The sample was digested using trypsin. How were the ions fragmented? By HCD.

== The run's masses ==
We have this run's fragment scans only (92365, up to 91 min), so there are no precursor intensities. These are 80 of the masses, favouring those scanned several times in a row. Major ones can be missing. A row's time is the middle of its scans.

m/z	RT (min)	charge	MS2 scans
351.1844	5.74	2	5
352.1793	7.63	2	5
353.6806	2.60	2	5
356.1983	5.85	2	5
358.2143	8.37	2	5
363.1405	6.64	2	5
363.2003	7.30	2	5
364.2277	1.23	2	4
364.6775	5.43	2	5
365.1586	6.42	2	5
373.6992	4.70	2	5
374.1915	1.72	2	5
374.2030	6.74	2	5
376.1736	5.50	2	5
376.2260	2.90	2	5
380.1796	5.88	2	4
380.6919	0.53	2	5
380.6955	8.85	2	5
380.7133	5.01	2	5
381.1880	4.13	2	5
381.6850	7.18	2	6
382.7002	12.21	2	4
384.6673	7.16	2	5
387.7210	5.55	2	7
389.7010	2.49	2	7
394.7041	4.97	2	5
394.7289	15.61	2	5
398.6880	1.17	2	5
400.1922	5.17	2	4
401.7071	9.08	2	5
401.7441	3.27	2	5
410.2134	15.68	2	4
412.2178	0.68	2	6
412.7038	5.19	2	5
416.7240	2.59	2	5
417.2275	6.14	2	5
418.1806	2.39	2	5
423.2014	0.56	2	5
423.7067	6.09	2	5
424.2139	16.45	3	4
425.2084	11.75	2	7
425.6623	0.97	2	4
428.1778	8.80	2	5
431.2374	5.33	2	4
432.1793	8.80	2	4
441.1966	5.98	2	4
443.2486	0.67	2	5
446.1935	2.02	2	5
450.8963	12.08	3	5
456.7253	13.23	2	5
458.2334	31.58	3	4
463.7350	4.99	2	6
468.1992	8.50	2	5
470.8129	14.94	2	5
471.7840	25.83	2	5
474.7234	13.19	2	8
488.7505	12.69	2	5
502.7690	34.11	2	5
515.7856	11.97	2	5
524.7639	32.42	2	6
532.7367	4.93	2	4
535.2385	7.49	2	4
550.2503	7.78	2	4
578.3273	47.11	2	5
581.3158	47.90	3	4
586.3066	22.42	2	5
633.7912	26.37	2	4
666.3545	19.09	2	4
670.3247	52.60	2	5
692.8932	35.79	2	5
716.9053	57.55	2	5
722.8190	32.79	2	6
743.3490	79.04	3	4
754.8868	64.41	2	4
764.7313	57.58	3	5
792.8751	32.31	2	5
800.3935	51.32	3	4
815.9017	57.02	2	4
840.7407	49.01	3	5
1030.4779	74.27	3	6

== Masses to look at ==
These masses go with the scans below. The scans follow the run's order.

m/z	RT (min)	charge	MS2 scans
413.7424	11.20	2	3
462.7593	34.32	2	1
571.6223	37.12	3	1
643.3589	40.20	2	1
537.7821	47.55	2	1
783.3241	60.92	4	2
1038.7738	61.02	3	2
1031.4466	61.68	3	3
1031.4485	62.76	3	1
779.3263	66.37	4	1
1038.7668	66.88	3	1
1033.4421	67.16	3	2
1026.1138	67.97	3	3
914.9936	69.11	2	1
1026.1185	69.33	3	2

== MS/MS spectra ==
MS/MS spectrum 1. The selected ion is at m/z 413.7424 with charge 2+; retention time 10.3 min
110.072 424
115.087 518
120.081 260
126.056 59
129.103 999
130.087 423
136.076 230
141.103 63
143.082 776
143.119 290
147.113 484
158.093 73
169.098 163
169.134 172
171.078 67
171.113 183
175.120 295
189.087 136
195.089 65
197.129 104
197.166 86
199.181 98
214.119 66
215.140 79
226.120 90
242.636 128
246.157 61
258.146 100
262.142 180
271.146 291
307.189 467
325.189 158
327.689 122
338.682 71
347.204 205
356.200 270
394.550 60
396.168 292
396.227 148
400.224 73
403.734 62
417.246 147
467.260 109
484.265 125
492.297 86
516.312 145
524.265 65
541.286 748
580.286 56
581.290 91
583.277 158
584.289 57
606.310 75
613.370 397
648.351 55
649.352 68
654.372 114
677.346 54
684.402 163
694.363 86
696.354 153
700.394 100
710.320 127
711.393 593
Labelled peaks: y1 147.11; y4 417.25; y5 516.31; y6 613.37; y6^2 307.19; y7 684.40; b2 143.08; b3 214.12; y1-H2O 129.10; y1-NH3 130.09; y4-NH3 400.22; a2 115.09; internal-PVQ 325.19; internal-APVQ 396.23; internal-PVQAA 467.26
Plausible peptides:
1) AAAPVQAAK - almost certain

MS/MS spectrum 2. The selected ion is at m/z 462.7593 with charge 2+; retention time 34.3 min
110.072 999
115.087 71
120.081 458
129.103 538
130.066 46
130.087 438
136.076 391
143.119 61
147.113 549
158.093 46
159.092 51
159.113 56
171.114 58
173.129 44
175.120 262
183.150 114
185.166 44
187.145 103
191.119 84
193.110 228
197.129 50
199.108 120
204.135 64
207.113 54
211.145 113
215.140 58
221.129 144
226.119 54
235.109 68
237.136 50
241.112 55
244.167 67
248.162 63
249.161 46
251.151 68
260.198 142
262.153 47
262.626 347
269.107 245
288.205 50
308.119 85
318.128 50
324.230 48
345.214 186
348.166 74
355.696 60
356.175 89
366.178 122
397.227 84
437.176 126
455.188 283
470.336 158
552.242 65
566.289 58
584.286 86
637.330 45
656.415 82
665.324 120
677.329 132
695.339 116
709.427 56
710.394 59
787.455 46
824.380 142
Labelled peaks: y1 147.11; y2 260.20; y4 470.34; y5 656.42; y6 787.46; b2 269.11; b3 455.19; b4 552.24; b5 665.32; y1-H2O 129.10; y1-NH3 130.09; b3-H2O 437.18; a2 241.11; a5 637.33; internal-PLL 324.23; internal-WPL 397.23; H immonium 110.07; W immonium 159.09
Plausible peptides:
1) HMWPLLK - almost certain

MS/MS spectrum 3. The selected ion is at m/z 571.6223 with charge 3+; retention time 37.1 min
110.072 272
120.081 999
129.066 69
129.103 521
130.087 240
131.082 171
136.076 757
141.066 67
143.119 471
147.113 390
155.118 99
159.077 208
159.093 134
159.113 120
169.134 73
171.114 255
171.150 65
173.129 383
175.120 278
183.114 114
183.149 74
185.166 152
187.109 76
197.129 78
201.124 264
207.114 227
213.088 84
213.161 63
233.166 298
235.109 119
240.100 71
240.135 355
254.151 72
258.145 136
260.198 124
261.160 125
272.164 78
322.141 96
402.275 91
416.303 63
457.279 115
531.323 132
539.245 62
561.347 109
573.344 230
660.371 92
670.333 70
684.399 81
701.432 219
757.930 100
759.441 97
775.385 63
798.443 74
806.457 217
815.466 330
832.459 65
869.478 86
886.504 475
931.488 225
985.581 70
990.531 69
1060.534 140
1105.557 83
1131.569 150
Labelled peaks: y1 175.12; y3 416.30; y4 531.32; y5 660.37; y6 759.44; y8 931.49; y9 1060.53; y10 1131.57; b2 261.16; a2 233.17; internal-LSA-H2O 254.15; internal-LSA 272.16; internal-SAY 322.14; F immonium 120.08; Y immonium 136.08
Plausible peptides:
1) FLSAYAEGDVEDIKR - almost certain

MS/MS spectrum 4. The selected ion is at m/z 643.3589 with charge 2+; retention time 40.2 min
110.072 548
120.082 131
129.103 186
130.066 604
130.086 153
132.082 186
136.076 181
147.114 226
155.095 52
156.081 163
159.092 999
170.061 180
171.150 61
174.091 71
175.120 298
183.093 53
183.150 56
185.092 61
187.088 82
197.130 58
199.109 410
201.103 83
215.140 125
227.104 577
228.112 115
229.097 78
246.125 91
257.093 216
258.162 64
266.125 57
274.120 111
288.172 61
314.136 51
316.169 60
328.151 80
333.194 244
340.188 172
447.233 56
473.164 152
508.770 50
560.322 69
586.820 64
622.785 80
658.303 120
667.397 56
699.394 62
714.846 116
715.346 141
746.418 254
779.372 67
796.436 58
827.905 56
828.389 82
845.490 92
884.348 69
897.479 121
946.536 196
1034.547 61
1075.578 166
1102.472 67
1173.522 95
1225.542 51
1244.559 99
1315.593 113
Labelled peaks: y1 175.12; y4 447.23; y5 560.32; y7 746.42; y8 845.49; y9 946.54; y10 1075.58; y11^2 586.82; b3 340.19; a2 183.15
Plausible peptides:
1) IPETVSVLTGNR - highly likely

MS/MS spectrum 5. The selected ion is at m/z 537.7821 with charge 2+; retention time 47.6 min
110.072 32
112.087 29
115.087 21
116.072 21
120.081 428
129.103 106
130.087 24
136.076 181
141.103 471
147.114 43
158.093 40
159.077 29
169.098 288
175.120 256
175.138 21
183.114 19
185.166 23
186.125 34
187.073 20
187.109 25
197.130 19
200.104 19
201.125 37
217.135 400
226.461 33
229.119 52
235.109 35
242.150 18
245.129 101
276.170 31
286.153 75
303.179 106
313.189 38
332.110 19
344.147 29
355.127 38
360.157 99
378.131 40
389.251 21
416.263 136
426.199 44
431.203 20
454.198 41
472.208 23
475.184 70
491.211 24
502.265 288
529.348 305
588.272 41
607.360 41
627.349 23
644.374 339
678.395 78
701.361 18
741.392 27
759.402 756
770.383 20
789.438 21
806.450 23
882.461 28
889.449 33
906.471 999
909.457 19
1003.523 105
Labelled peaks: y1 175.12; y2 303.18; y3 416.26; y4 529.35; y5 644.37; y6 759.40; y7 906.47; y8 1003.52; y8^2 502.27; b2 169.10; y1-NH3 158.09; y2-NH3 286.15; y5-NH3 627.35; y6-H2O 741.39; y7-NH3 889.45; a2 141.10; internal-DL-CO 201.13; internal-PF-CO 217.14; internal-DL 229.12; internal-IQ 242.15; internal-PF 245.13; internal-DDL 344.15; internal-PFD 360.16; internal-FDD 378.13; internal-PFDD 475.18; internal-PFDDL 588.27; R-NH3 immonium 112.09; F immonium 120.08
Plausible peptides:
1) APFDDLIQR - almost certain

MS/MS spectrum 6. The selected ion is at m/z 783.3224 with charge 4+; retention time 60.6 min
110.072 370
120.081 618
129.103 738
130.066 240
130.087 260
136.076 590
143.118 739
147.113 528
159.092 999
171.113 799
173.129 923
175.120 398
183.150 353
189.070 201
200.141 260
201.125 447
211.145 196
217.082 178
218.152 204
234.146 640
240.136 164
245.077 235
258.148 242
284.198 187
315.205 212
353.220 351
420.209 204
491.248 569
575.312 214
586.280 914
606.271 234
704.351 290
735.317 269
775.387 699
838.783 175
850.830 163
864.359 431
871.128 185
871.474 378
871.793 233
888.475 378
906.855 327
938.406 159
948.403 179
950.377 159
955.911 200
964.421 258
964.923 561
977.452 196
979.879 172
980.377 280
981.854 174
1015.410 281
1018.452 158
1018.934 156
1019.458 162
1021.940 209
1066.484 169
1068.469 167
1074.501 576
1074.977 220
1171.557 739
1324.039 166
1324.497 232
Labelled peaks: y1 147.11; y2 234.15; y4 420.21; y5 491.25; y6 606.27; y7 735.32; y8 864.36; y9 977.45; y10 1074.50; y11 1171.56; y11^2 586.28; y18^2 979.88; y19^2 1015.41; b2 171.11; b3 284.20; y1-H2O 129.10; y1-NH3 130.09; b4-H2O 353.22; a2 143.12; internal-GLS-H2O 240.14; internal-GLS 258.15; y18^2+i 980.38
Plausible peptides:
1) LGLSIDEDEEAAEADTDM(ox)PPLEEDAGESK with a calcium ion in place of two protons (+37.947 Da) (unlocalised) - highly likely

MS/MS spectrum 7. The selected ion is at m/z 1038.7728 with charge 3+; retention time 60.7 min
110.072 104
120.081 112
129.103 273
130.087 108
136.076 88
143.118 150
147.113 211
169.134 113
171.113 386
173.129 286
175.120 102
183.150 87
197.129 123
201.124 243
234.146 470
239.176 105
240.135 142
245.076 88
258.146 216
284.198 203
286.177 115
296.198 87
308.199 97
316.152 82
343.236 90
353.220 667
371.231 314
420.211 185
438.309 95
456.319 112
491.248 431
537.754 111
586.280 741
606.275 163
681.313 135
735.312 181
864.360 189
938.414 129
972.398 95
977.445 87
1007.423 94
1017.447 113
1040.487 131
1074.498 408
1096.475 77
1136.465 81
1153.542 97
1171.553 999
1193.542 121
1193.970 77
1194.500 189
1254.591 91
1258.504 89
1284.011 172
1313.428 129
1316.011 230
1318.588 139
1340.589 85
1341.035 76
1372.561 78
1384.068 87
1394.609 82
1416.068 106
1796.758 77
Compared with scan 6, the neutral mass is about 15.96 Da lighter. The peaks in common include that scan's y5, y6, y7, y8, y9, y10, y11 and y11^2. Shifted by that mass, divided by the ion's charge: that scan's y19^2 to 1007.42.
Labelled peaks: y1 147.11; y2 234.15; y4 420.21; y5 491.25; y6 606.28; y7 735.31; y8 864.36; y9 977.45; y10 1074.50; y10^2 537.75; y11 1171.55; y11^2 586.28; y12 1318.59; y19^2 1007.42; y21^2 1136.47; y22^2 1193.97; y23^2 1258.50; y24^2 1316.01; y25^2 1372.56; y26^2 1416.07; b2 171.11; b3 284.20; b4 371.23; b13 1394.61; y1-H2O 129.10; y1-NH3 130.09; y11-H2O 1153.54; y12-CH4SO 1254.59; y24-CH4SO^2 1284.01; y26-CH4SO^2 1384.07; b4-H2O 353.22; a2 143.12; a4 343.24; prec-CH4SO^3 1017.45; internal-LS-CO 173.13; internal-LS 201.12; internal-GLS-H2O 240.14; internal-DE 245.08; internal-GLS 258.15; internal-PPL 308.20; internal-SID 316.15; internal-PPLEED 681.31
Plausible peptides:
1) LGLSIDEDEEAAEADTDM(ox)PPLEEDAGESK and a sodium ion in place of a proton (+21.982 Da), position not fixed by the fragments - highly likely

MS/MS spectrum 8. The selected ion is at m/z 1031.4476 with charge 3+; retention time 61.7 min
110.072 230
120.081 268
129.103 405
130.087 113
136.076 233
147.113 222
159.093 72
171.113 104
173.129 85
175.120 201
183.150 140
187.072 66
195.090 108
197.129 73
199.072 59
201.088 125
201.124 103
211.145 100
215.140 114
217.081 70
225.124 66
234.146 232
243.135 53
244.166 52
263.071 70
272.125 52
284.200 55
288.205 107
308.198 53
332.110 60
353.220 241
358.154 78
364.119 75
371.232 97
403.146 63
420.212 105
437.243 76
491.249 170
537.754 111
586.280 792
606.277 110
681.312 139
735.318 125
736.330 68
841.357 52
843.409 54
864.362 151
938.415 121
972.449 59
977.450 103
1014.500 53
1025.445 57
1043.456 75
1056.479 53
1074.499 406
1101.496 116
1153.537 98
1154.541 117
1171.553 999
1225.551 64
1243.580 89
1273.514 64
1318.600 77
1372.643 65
Against scan 7, the neutral mass is about 21.98 Da lighter. The peaks in common include that scan's y7, y8, y9, y10, y10^2, y11, y11^2 and y12.
Labelled peaks: y1 147.11; y2 234.15; y4 420.21; y5 491.25; y6 606.28; y7 735.32; y8 864.36; y9 977.45; y10 1074.50; y10^2 537.75; y11 1171.55; y11^2 586.28; y12 1318.60; b2 171.11; b3 284.20; b4 371.23; b8 843.41; b9 972.45; b10 1101.50; b12 1243.58; y1-H2O 129.10; y1-NH3 130.09; y10-H2O 1056.48; y11-H2O 1153.54; b4-H2O 353.22; b11-H2O 1154.54; b12-H2O 1225.55; prec-H2O^3 1025.45; internal-LS-CO 173.13; internal-PL-CO 183.15; internal-AD 187.07; internal-DT-H2O 199.07; internal-EA 201.09; internal-LS 201.12; internal-PL 211.15; internal-LE-CO 215.14; internal-DT 217.08; internal-LE-H2O 225.12; internal-LE 243.14; internal-DM(ox) 263.07; internal-EAA 272.13; internal-PPL 308.20; internal-DTD 332.11; internal-TDM(ox) 364.12; internal-ADTD 403.15; internal-PPLE 437.24; internal-PPLEED 681.31
Plausible peptides:
1) LGLSIDEDEEAAEADTDM(ox)PPLEEDAGESK - almost certain

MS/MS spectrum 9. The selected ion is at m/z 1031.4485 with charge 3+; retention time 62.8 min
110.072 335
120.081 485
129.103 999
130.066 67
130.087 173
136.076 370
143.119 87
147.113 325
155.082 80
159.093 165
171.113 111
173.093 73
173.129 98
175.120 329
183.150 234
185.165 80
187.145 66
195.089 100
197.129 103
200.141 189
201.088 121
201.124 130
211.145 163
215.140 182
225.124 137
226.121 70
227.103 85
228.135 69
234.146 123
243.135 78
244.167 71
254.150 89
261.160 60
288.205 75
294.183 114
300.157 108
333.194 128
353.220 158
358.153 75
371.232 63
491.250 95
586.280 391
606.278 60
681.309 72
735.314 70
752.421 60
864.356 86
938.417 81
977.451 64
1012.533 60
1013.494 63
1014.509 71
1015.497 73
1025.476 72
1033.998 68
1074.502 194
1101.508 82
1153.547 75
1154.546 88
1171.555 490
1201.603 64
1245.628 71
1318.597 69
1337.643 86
The same precursor as scan 8. Recurring here: that scan's y6, y7, y8, y9, y10, y11, y11^2 and y12.
Labelled peaks: y1 147.11; y2 234.15; y5 491.25; y6 606.28; y7 735.31; y8 864.36; y9 977.45; y10 1074.50; y11 1171.56; y11^2 586.28; y12 1318.60; b2 171.11; b4 371.23; b10 1101.51; y1-H2O 129.10; y1-NH3 130.09; y3-H2O^2 173.09; y11-H2O 1153.55; b4-H2O 353.22; a2 143.12; internal-PPLEED 681.31; y11-H2O+i 1154.55
Plausible peptides:
1) LGLSIDEDEEAAEADTDM(ox)PPLEEDAGESK - highly likely

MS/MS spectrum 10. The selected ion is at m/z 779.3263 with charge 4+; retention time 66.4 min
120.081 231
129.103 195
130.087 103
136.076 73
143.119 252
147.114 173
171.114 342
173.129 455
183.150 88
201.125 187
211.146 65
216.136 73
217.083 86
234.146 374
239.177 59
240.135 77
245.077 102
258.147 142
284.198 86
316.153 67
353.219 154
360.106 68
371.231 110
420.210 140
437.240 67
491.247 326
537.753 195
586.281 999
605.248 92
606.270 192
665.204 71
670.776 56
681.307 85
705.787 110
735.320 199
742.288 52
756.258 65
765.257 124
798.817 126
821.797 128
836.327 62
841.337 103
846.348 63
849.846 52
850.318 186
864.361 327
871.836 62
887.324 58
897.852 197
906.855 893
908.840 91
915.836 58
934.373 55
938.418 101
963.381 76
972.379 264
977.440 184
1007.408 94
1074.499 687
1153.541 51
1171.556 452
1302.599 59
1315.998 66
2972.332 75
Against scan 9, the neutral mass is about 21.95 Da heavier. Shared peaks include that scan's y5, y6, y7, y8, y9, y10, y11 and y11^2.
Labelled peaks: y1 147.11; y2 234.15; y4 420.21; y5 491.25; y6 606.27; y7 735.32; y8 864.36; y9 977.44; y10 1074.50; y10^2 537.75; y11 1171.56; y11^2 586.28; y12 1302.60; y15^2 836.33; y19^2 1007.41; y24^2 1316.00; b2 171.11; b3 284.20; b4 371.23; y1-H2O 129.10; y1-NH3 130.09; y2-H2O 216.14; y8-H2O 846.35; y11-H2O 1153.54; y18-NH3^2 963.38; b4-H2O 353.22; a2 143.12; internal-LS-CO 173.13; internal-PL-CO 183.15; internal-LS 201.13; internal-PL 211.15; internal-TD 217.08; internal-GLS-H2O 240.14; internal-DE 245.08; internal-GLS 258.15; internal-SID 316.15; internal-DED 360.11; internal-PPLE 437.24; internal-PPLEED 681.31
Plausible peptides:
1) LGLSIDEDEEAAEADTDMPPLEEDAGESK and a potassium ion in place of a proton (+37.956 Da), position not fixed by the fragments - highly likely

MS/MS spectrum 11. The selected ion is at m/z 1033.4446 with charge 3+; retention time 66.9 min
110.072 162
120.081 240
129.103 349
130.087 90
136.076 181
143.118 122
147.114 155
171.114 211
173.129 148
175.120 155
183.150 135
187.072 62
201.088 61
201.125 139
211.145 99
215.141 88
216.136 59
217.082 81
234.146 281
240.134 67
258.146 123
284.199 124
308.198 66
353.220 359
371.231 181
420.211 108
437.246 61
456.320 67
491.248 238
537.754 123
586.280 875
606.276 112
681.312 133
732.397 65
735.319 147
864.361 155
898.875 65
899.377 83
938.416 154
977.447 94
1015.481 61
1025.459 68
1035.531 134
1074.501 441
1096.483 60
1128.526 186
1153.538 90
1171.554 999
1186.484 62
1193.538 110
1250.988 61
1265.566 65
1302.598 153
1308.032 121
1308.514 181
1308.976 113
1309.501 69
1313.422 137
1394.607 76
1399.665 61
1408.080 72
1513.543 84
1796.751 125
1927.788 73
Relative to scan 7, the neutral mass is about 15.98 Da lighter. The peaks in common include scan 7's y6, y7, y8, y9, y10, y10^2, y11 and y11^2. Shifted by that mass, divided by the ion's charge: that scan's y12 to 1302.60, y26^2 to 1408.08.
Labelled peaks: y1 147.11; y2 234.15; y4 420.21; y5 491.25; y6 606.28; y7 735.32; y8 864.36; y9 977.45; y10 1074.50; y10^2 537.75; y11 1171.55; y11^2 586.28; y12 1302.60; y26^2 1408.08; b2 171.11; b3 284.20; b4 371.23; b13 1394.61; b17 1796.75; b18 1927.79; y1-H2O 129.10; y1-NH3 130.09; y2-H2O 216.14; y11-H2O 1153.54; b4-H2O 353.22; a2 143.12; internal-LS-CO 173.13; internal-PL-CO 183.15; internal-AD 187.07; internal-EA 201.09; internal-LS 201.13; internal-PL 211.15; internal-DT 217.08; internal-GLS-H2O 240.13; internal-GLS 258.15; internal-PPL 308.20; internal-PPLEED 681.31
Plausible peptides:
1) LGLSIDEDEEAAEADTDMPPLEEDAGESK and a sodium ion in place of a proton (+21.982 Da), position not fixed by the fragments - highly likely

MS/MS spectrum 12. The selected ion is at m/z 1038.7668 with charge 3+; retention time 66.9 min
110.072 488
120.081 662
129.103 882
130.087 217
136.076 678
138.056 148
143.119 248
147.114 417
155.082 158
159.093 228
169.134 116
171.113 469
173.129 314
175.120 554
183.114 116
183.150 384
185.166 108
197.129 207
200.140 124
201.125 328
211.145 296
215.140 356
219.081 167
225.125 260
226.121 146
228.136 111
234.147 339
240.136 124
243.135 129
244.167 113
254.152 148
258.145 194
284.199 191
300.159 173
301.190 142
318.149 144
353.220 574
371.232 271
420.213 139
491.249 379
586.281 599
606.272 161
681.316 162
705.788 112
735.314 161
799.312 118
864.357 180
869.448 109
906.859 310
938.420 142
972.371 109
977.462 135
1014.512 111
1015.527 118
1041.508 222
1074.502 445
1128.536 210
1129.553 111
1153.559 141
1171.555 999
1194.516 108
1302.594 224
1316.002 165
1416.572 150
The same neutral mass as scan 10, at another charge. A modification may sit on another residue here, which would move the fragments between the two sites. Shared peaks include scan 10's y6, y7, y8, y10, y11, y11^2, y12 and y24^2.
Labelled peaks: y1 147.11; y2 234.15; y4 420.21; y5 491.25; y6 606.27; y7 735.31; y8 864.36; y10 1074.50; y11 1171.56; y11^2 586.28; y12 1302.59; y24^2 1316.00; b2 171.11; b3 284.20; b4 371.23; y1-H2O 129.10; y1-NH3 130.09; b4-H2O 353.22; a2 143.12; internal-GLS-H2O 240.14; internal-GLS 258.15; internal-PPLEED 681.32
Plausible peptides:
1) LGLSIDEDEEAAEADTDMPPLEEDAGESK, carrying a potassium ion in place of a proton (+37.956 Da) at an undetermined site - highly likely

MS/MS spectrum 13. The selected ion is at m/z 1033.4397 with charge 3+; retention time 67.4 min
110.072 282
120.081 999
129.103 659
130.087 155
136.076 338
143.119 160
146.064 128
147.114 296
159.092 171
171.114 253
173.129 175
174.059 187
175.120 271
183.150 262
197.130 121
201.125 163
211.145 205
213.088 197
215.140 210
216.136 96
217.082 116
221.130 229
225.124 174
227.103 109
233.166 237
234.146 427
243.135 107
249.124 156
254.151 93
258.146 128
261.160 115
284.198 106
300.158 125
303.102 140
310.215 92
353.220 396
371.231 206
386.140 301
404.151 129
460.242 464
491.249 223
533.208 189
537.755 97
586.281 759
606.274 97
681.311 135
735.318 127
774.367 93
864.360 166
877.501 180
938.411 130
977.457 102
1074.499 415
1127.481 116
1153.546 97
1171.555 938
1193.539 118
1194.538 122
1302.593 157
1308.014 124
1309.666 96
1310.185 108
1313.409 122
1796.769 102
Same precursor as scan 11. The peaks in common include that scan's y7, y8, y9, y10, y10^2, y11, y11^2 and y12.
Labelled peaks: y1 147.11; y2 234.15; y5 491.25; y6 606.27; y7 735.32; y8 864.36; y9 977.46; y10 1074.50; y10^2 537.76; y11 1171.56; y11^2 586.28; y12 1302.59; y24^2 1308.01; b2 171.11; b3 284.20; b4 371.23; y1-H2O 129.10; y1-NH3 130.09; y2-H2O 216.14; y11-H2O 1153.55; b4-H2O 353.22; a2 143.12; internal-GLS 258.15; internal-PPLEED 681.31
Plausible peptides:
1) LGLSIDEDEEAAEADTDMPPLEEDAGESK with a sodium ion in place of a proton (+21.982 Da); the site is not settled - highly likely

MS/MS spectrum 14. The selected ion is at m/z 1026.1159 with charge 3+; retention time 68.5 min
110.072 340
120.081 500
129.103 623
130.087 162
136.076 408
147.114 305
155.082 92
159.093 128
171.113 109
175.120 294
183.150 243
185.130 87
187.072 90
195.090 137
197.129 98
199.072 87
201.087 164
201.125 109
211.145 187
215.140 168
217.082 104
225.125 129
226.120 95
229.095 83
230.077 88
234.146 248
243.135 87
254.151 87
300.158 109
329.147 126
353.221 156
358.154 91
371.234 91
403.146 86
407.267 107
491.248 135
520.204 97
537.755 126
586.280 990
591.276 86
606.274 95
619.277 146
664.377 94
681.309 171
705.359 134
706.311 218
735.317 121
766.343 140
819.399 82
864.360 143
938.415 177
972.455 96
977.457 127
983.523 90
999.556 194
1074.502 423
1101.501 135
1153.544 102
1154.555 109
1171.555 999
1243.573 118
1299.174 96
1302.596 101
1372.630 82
Compared with scan 8, the neutral mass is about 16.00 Da lighter. Shared peaks include scan 8's y6, y7, y8, y9, y10, y10^2, y11 and y11^2. Shifted by that mass: scan 8's y12 to 1302.60.
Labelled peaks: y1 147.11; y2 234.15; y5 491.25; y6 606.27; y7 735.32; y8 864.36; y9 977.46; y10 1074.50; y10^2 537.76; y11 1171.56; y11^2 586.28; y12 1302.60; b2 171.11; b4 371.23; b9 972.46; b10 1101.50; b12 1243.57; b13 1372.63; y1-H2O 129.10; y1-NH3 130.09; y11-H2O 1153.54; b4-H2O 353.22; internal-PL-CO 183.15; internal-AD 187.07; internal-DT-H2O 199.07; internal-EA 201.09; internal-LS 201.13; internal-PL 211.15; internal-LE-CO 215.14; internal-DT 217.08; internal-LE-H2O 225.13; internal-LE 243.14; internal-ADTD 403.15; internal-PPLEED 681.31; y11-H2O+i 1154.56
Plausible peptides:
1) LGLSIDEDEEAAEADTDMPPLEEDAGESK - almost certain

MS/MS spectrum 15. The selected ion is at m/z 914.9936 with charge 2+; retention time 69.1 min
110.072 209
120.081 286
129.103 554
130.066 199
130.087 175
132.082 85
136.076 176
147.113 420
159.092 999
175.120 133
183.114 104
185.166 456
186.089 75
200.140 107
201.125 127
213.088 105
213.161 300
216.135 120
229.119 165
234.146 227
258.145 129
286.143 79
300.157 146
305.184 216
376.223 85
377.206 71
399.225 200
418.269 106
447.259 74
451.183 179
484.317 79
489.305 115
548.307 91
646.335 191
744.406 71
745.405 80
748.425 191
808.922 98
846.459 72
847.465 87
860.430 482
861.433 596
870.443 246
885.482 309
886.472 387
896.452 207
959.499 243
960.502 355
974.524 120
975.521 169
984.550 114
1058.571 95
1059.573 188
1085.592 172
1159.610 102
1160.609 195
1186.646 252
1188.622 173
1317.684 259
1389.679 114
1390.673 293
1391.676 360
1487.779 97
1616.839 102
Labelled peaks: y1 147.11; y3 376.22; y4 447.26; y5 548.31; y7 748.43; y8 885.48; y9 984.55; y10 1085.59; y11 1186.65; y12 1317.68; y14 1487.78; y15 1616.84; y15^2 808.92; b2 213.16; b4 399.23; b7 744.41; y1-H2O 129.10; y1-NH3 130.09; y2-NH3 258.15; a2 185.17; internal-VEG 286.14; internal-EGL 300.16; H immonium 110.07
Plausible peptides:
1) IVEGLMTTVHSLTATQK - about even
2) IVEGLMTTVHSITATQK - about even
I/L variants: identical fragment masses.

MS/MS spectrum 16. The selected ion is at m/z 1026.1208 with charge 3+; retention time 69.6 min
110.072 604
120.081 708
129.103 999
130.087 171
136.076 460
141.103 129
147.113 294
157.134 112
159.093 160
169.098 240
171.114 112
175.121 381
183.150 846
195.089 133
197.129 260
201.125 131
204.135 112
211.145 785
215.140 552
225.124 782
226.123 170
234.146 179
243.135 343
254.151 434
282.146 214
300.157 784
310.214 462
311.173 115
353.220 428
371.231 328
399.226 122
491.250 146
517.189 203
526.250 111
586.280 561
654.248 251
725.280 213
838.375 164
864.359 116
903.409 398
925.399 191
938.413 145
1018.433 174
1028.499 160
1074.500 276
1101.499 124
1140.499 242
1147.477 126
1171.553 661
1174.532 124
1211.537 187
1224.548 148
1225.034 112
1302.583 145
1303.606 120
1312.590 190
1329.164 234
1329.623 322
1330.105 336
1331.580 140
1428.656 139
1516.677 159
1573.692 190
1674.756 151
The same precursor as scan 14. The peaks in common include that scan's y1, y2, y5, y8, y10, y11, y11^2 and y12.
Labelled peaks: y1 147.11; y2 234.15; y5 491.25; y8 864.36; y10 1074.50; y11 1171.55; y11^2 586.28; y12 1302.58; b2 171.11; b4 371.23; b10 1101.50; y1-H2O 129.10; y1-NH3 130.09; b4-H2O 353.22
Plausible peptides:
1) LGLSIDEDEEAAEADTDMPPLEEDAGESK - highly likely

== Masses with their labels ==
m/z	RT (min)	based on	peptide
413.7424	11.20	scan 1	AAAPVQAAK
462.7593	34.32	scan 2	HMWPLLK
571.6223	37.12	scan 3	FLSAYAEGDVEDIKR
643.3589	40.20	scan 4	IPETVSVLTGNR
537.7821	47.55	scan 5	APFDDLIQR
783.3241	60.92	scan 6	LGLSIDEDEEAAEADTDM(ox)PPLEEDAGESK with a calcium ion in place of two protons (+37.947 Da); the site is not settled
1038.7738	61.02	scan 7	LGLSIDEDEEAAEADTDM(ox)PPLEEDAGESK + a sodium ion in place of a proton (+21.982 Da) (site open)
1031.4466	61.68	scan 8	LGLSIDEDEEAAEADTDM(ox)PPLEEDAGESK
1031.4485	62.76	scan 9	LGLSIDEDEEAAEADTDM(ox)PPLEEDAGESK
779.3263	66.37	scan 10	LGLSIDEDEEAAEADTDMPPLEEDAGESK, carrying a potassium ion in place of a proton (+37.956 Da) at an undetermined site
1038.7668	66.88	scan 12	LGLSIDEDEEAAEADTDMPPLEEDAGESK, carrying a potassium ion in place of a proton (+37.956 Da) at an undetermined site
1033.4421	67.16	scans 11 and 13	LGLSIDEDEEAAEADTDMPPLEEDAGESK plus a sodium ion in place of a proton (+21.982 Da), site not determined
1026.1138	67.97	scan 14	LGLSIDEDEEAAEADTDMPPLEEDAGESK
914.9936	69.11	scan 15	IVEGLMTTVHSLTATQK (I or L uncertain)
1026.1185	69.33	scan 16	LGLSIDEDEEAAEADTDMPPLEEDAGESK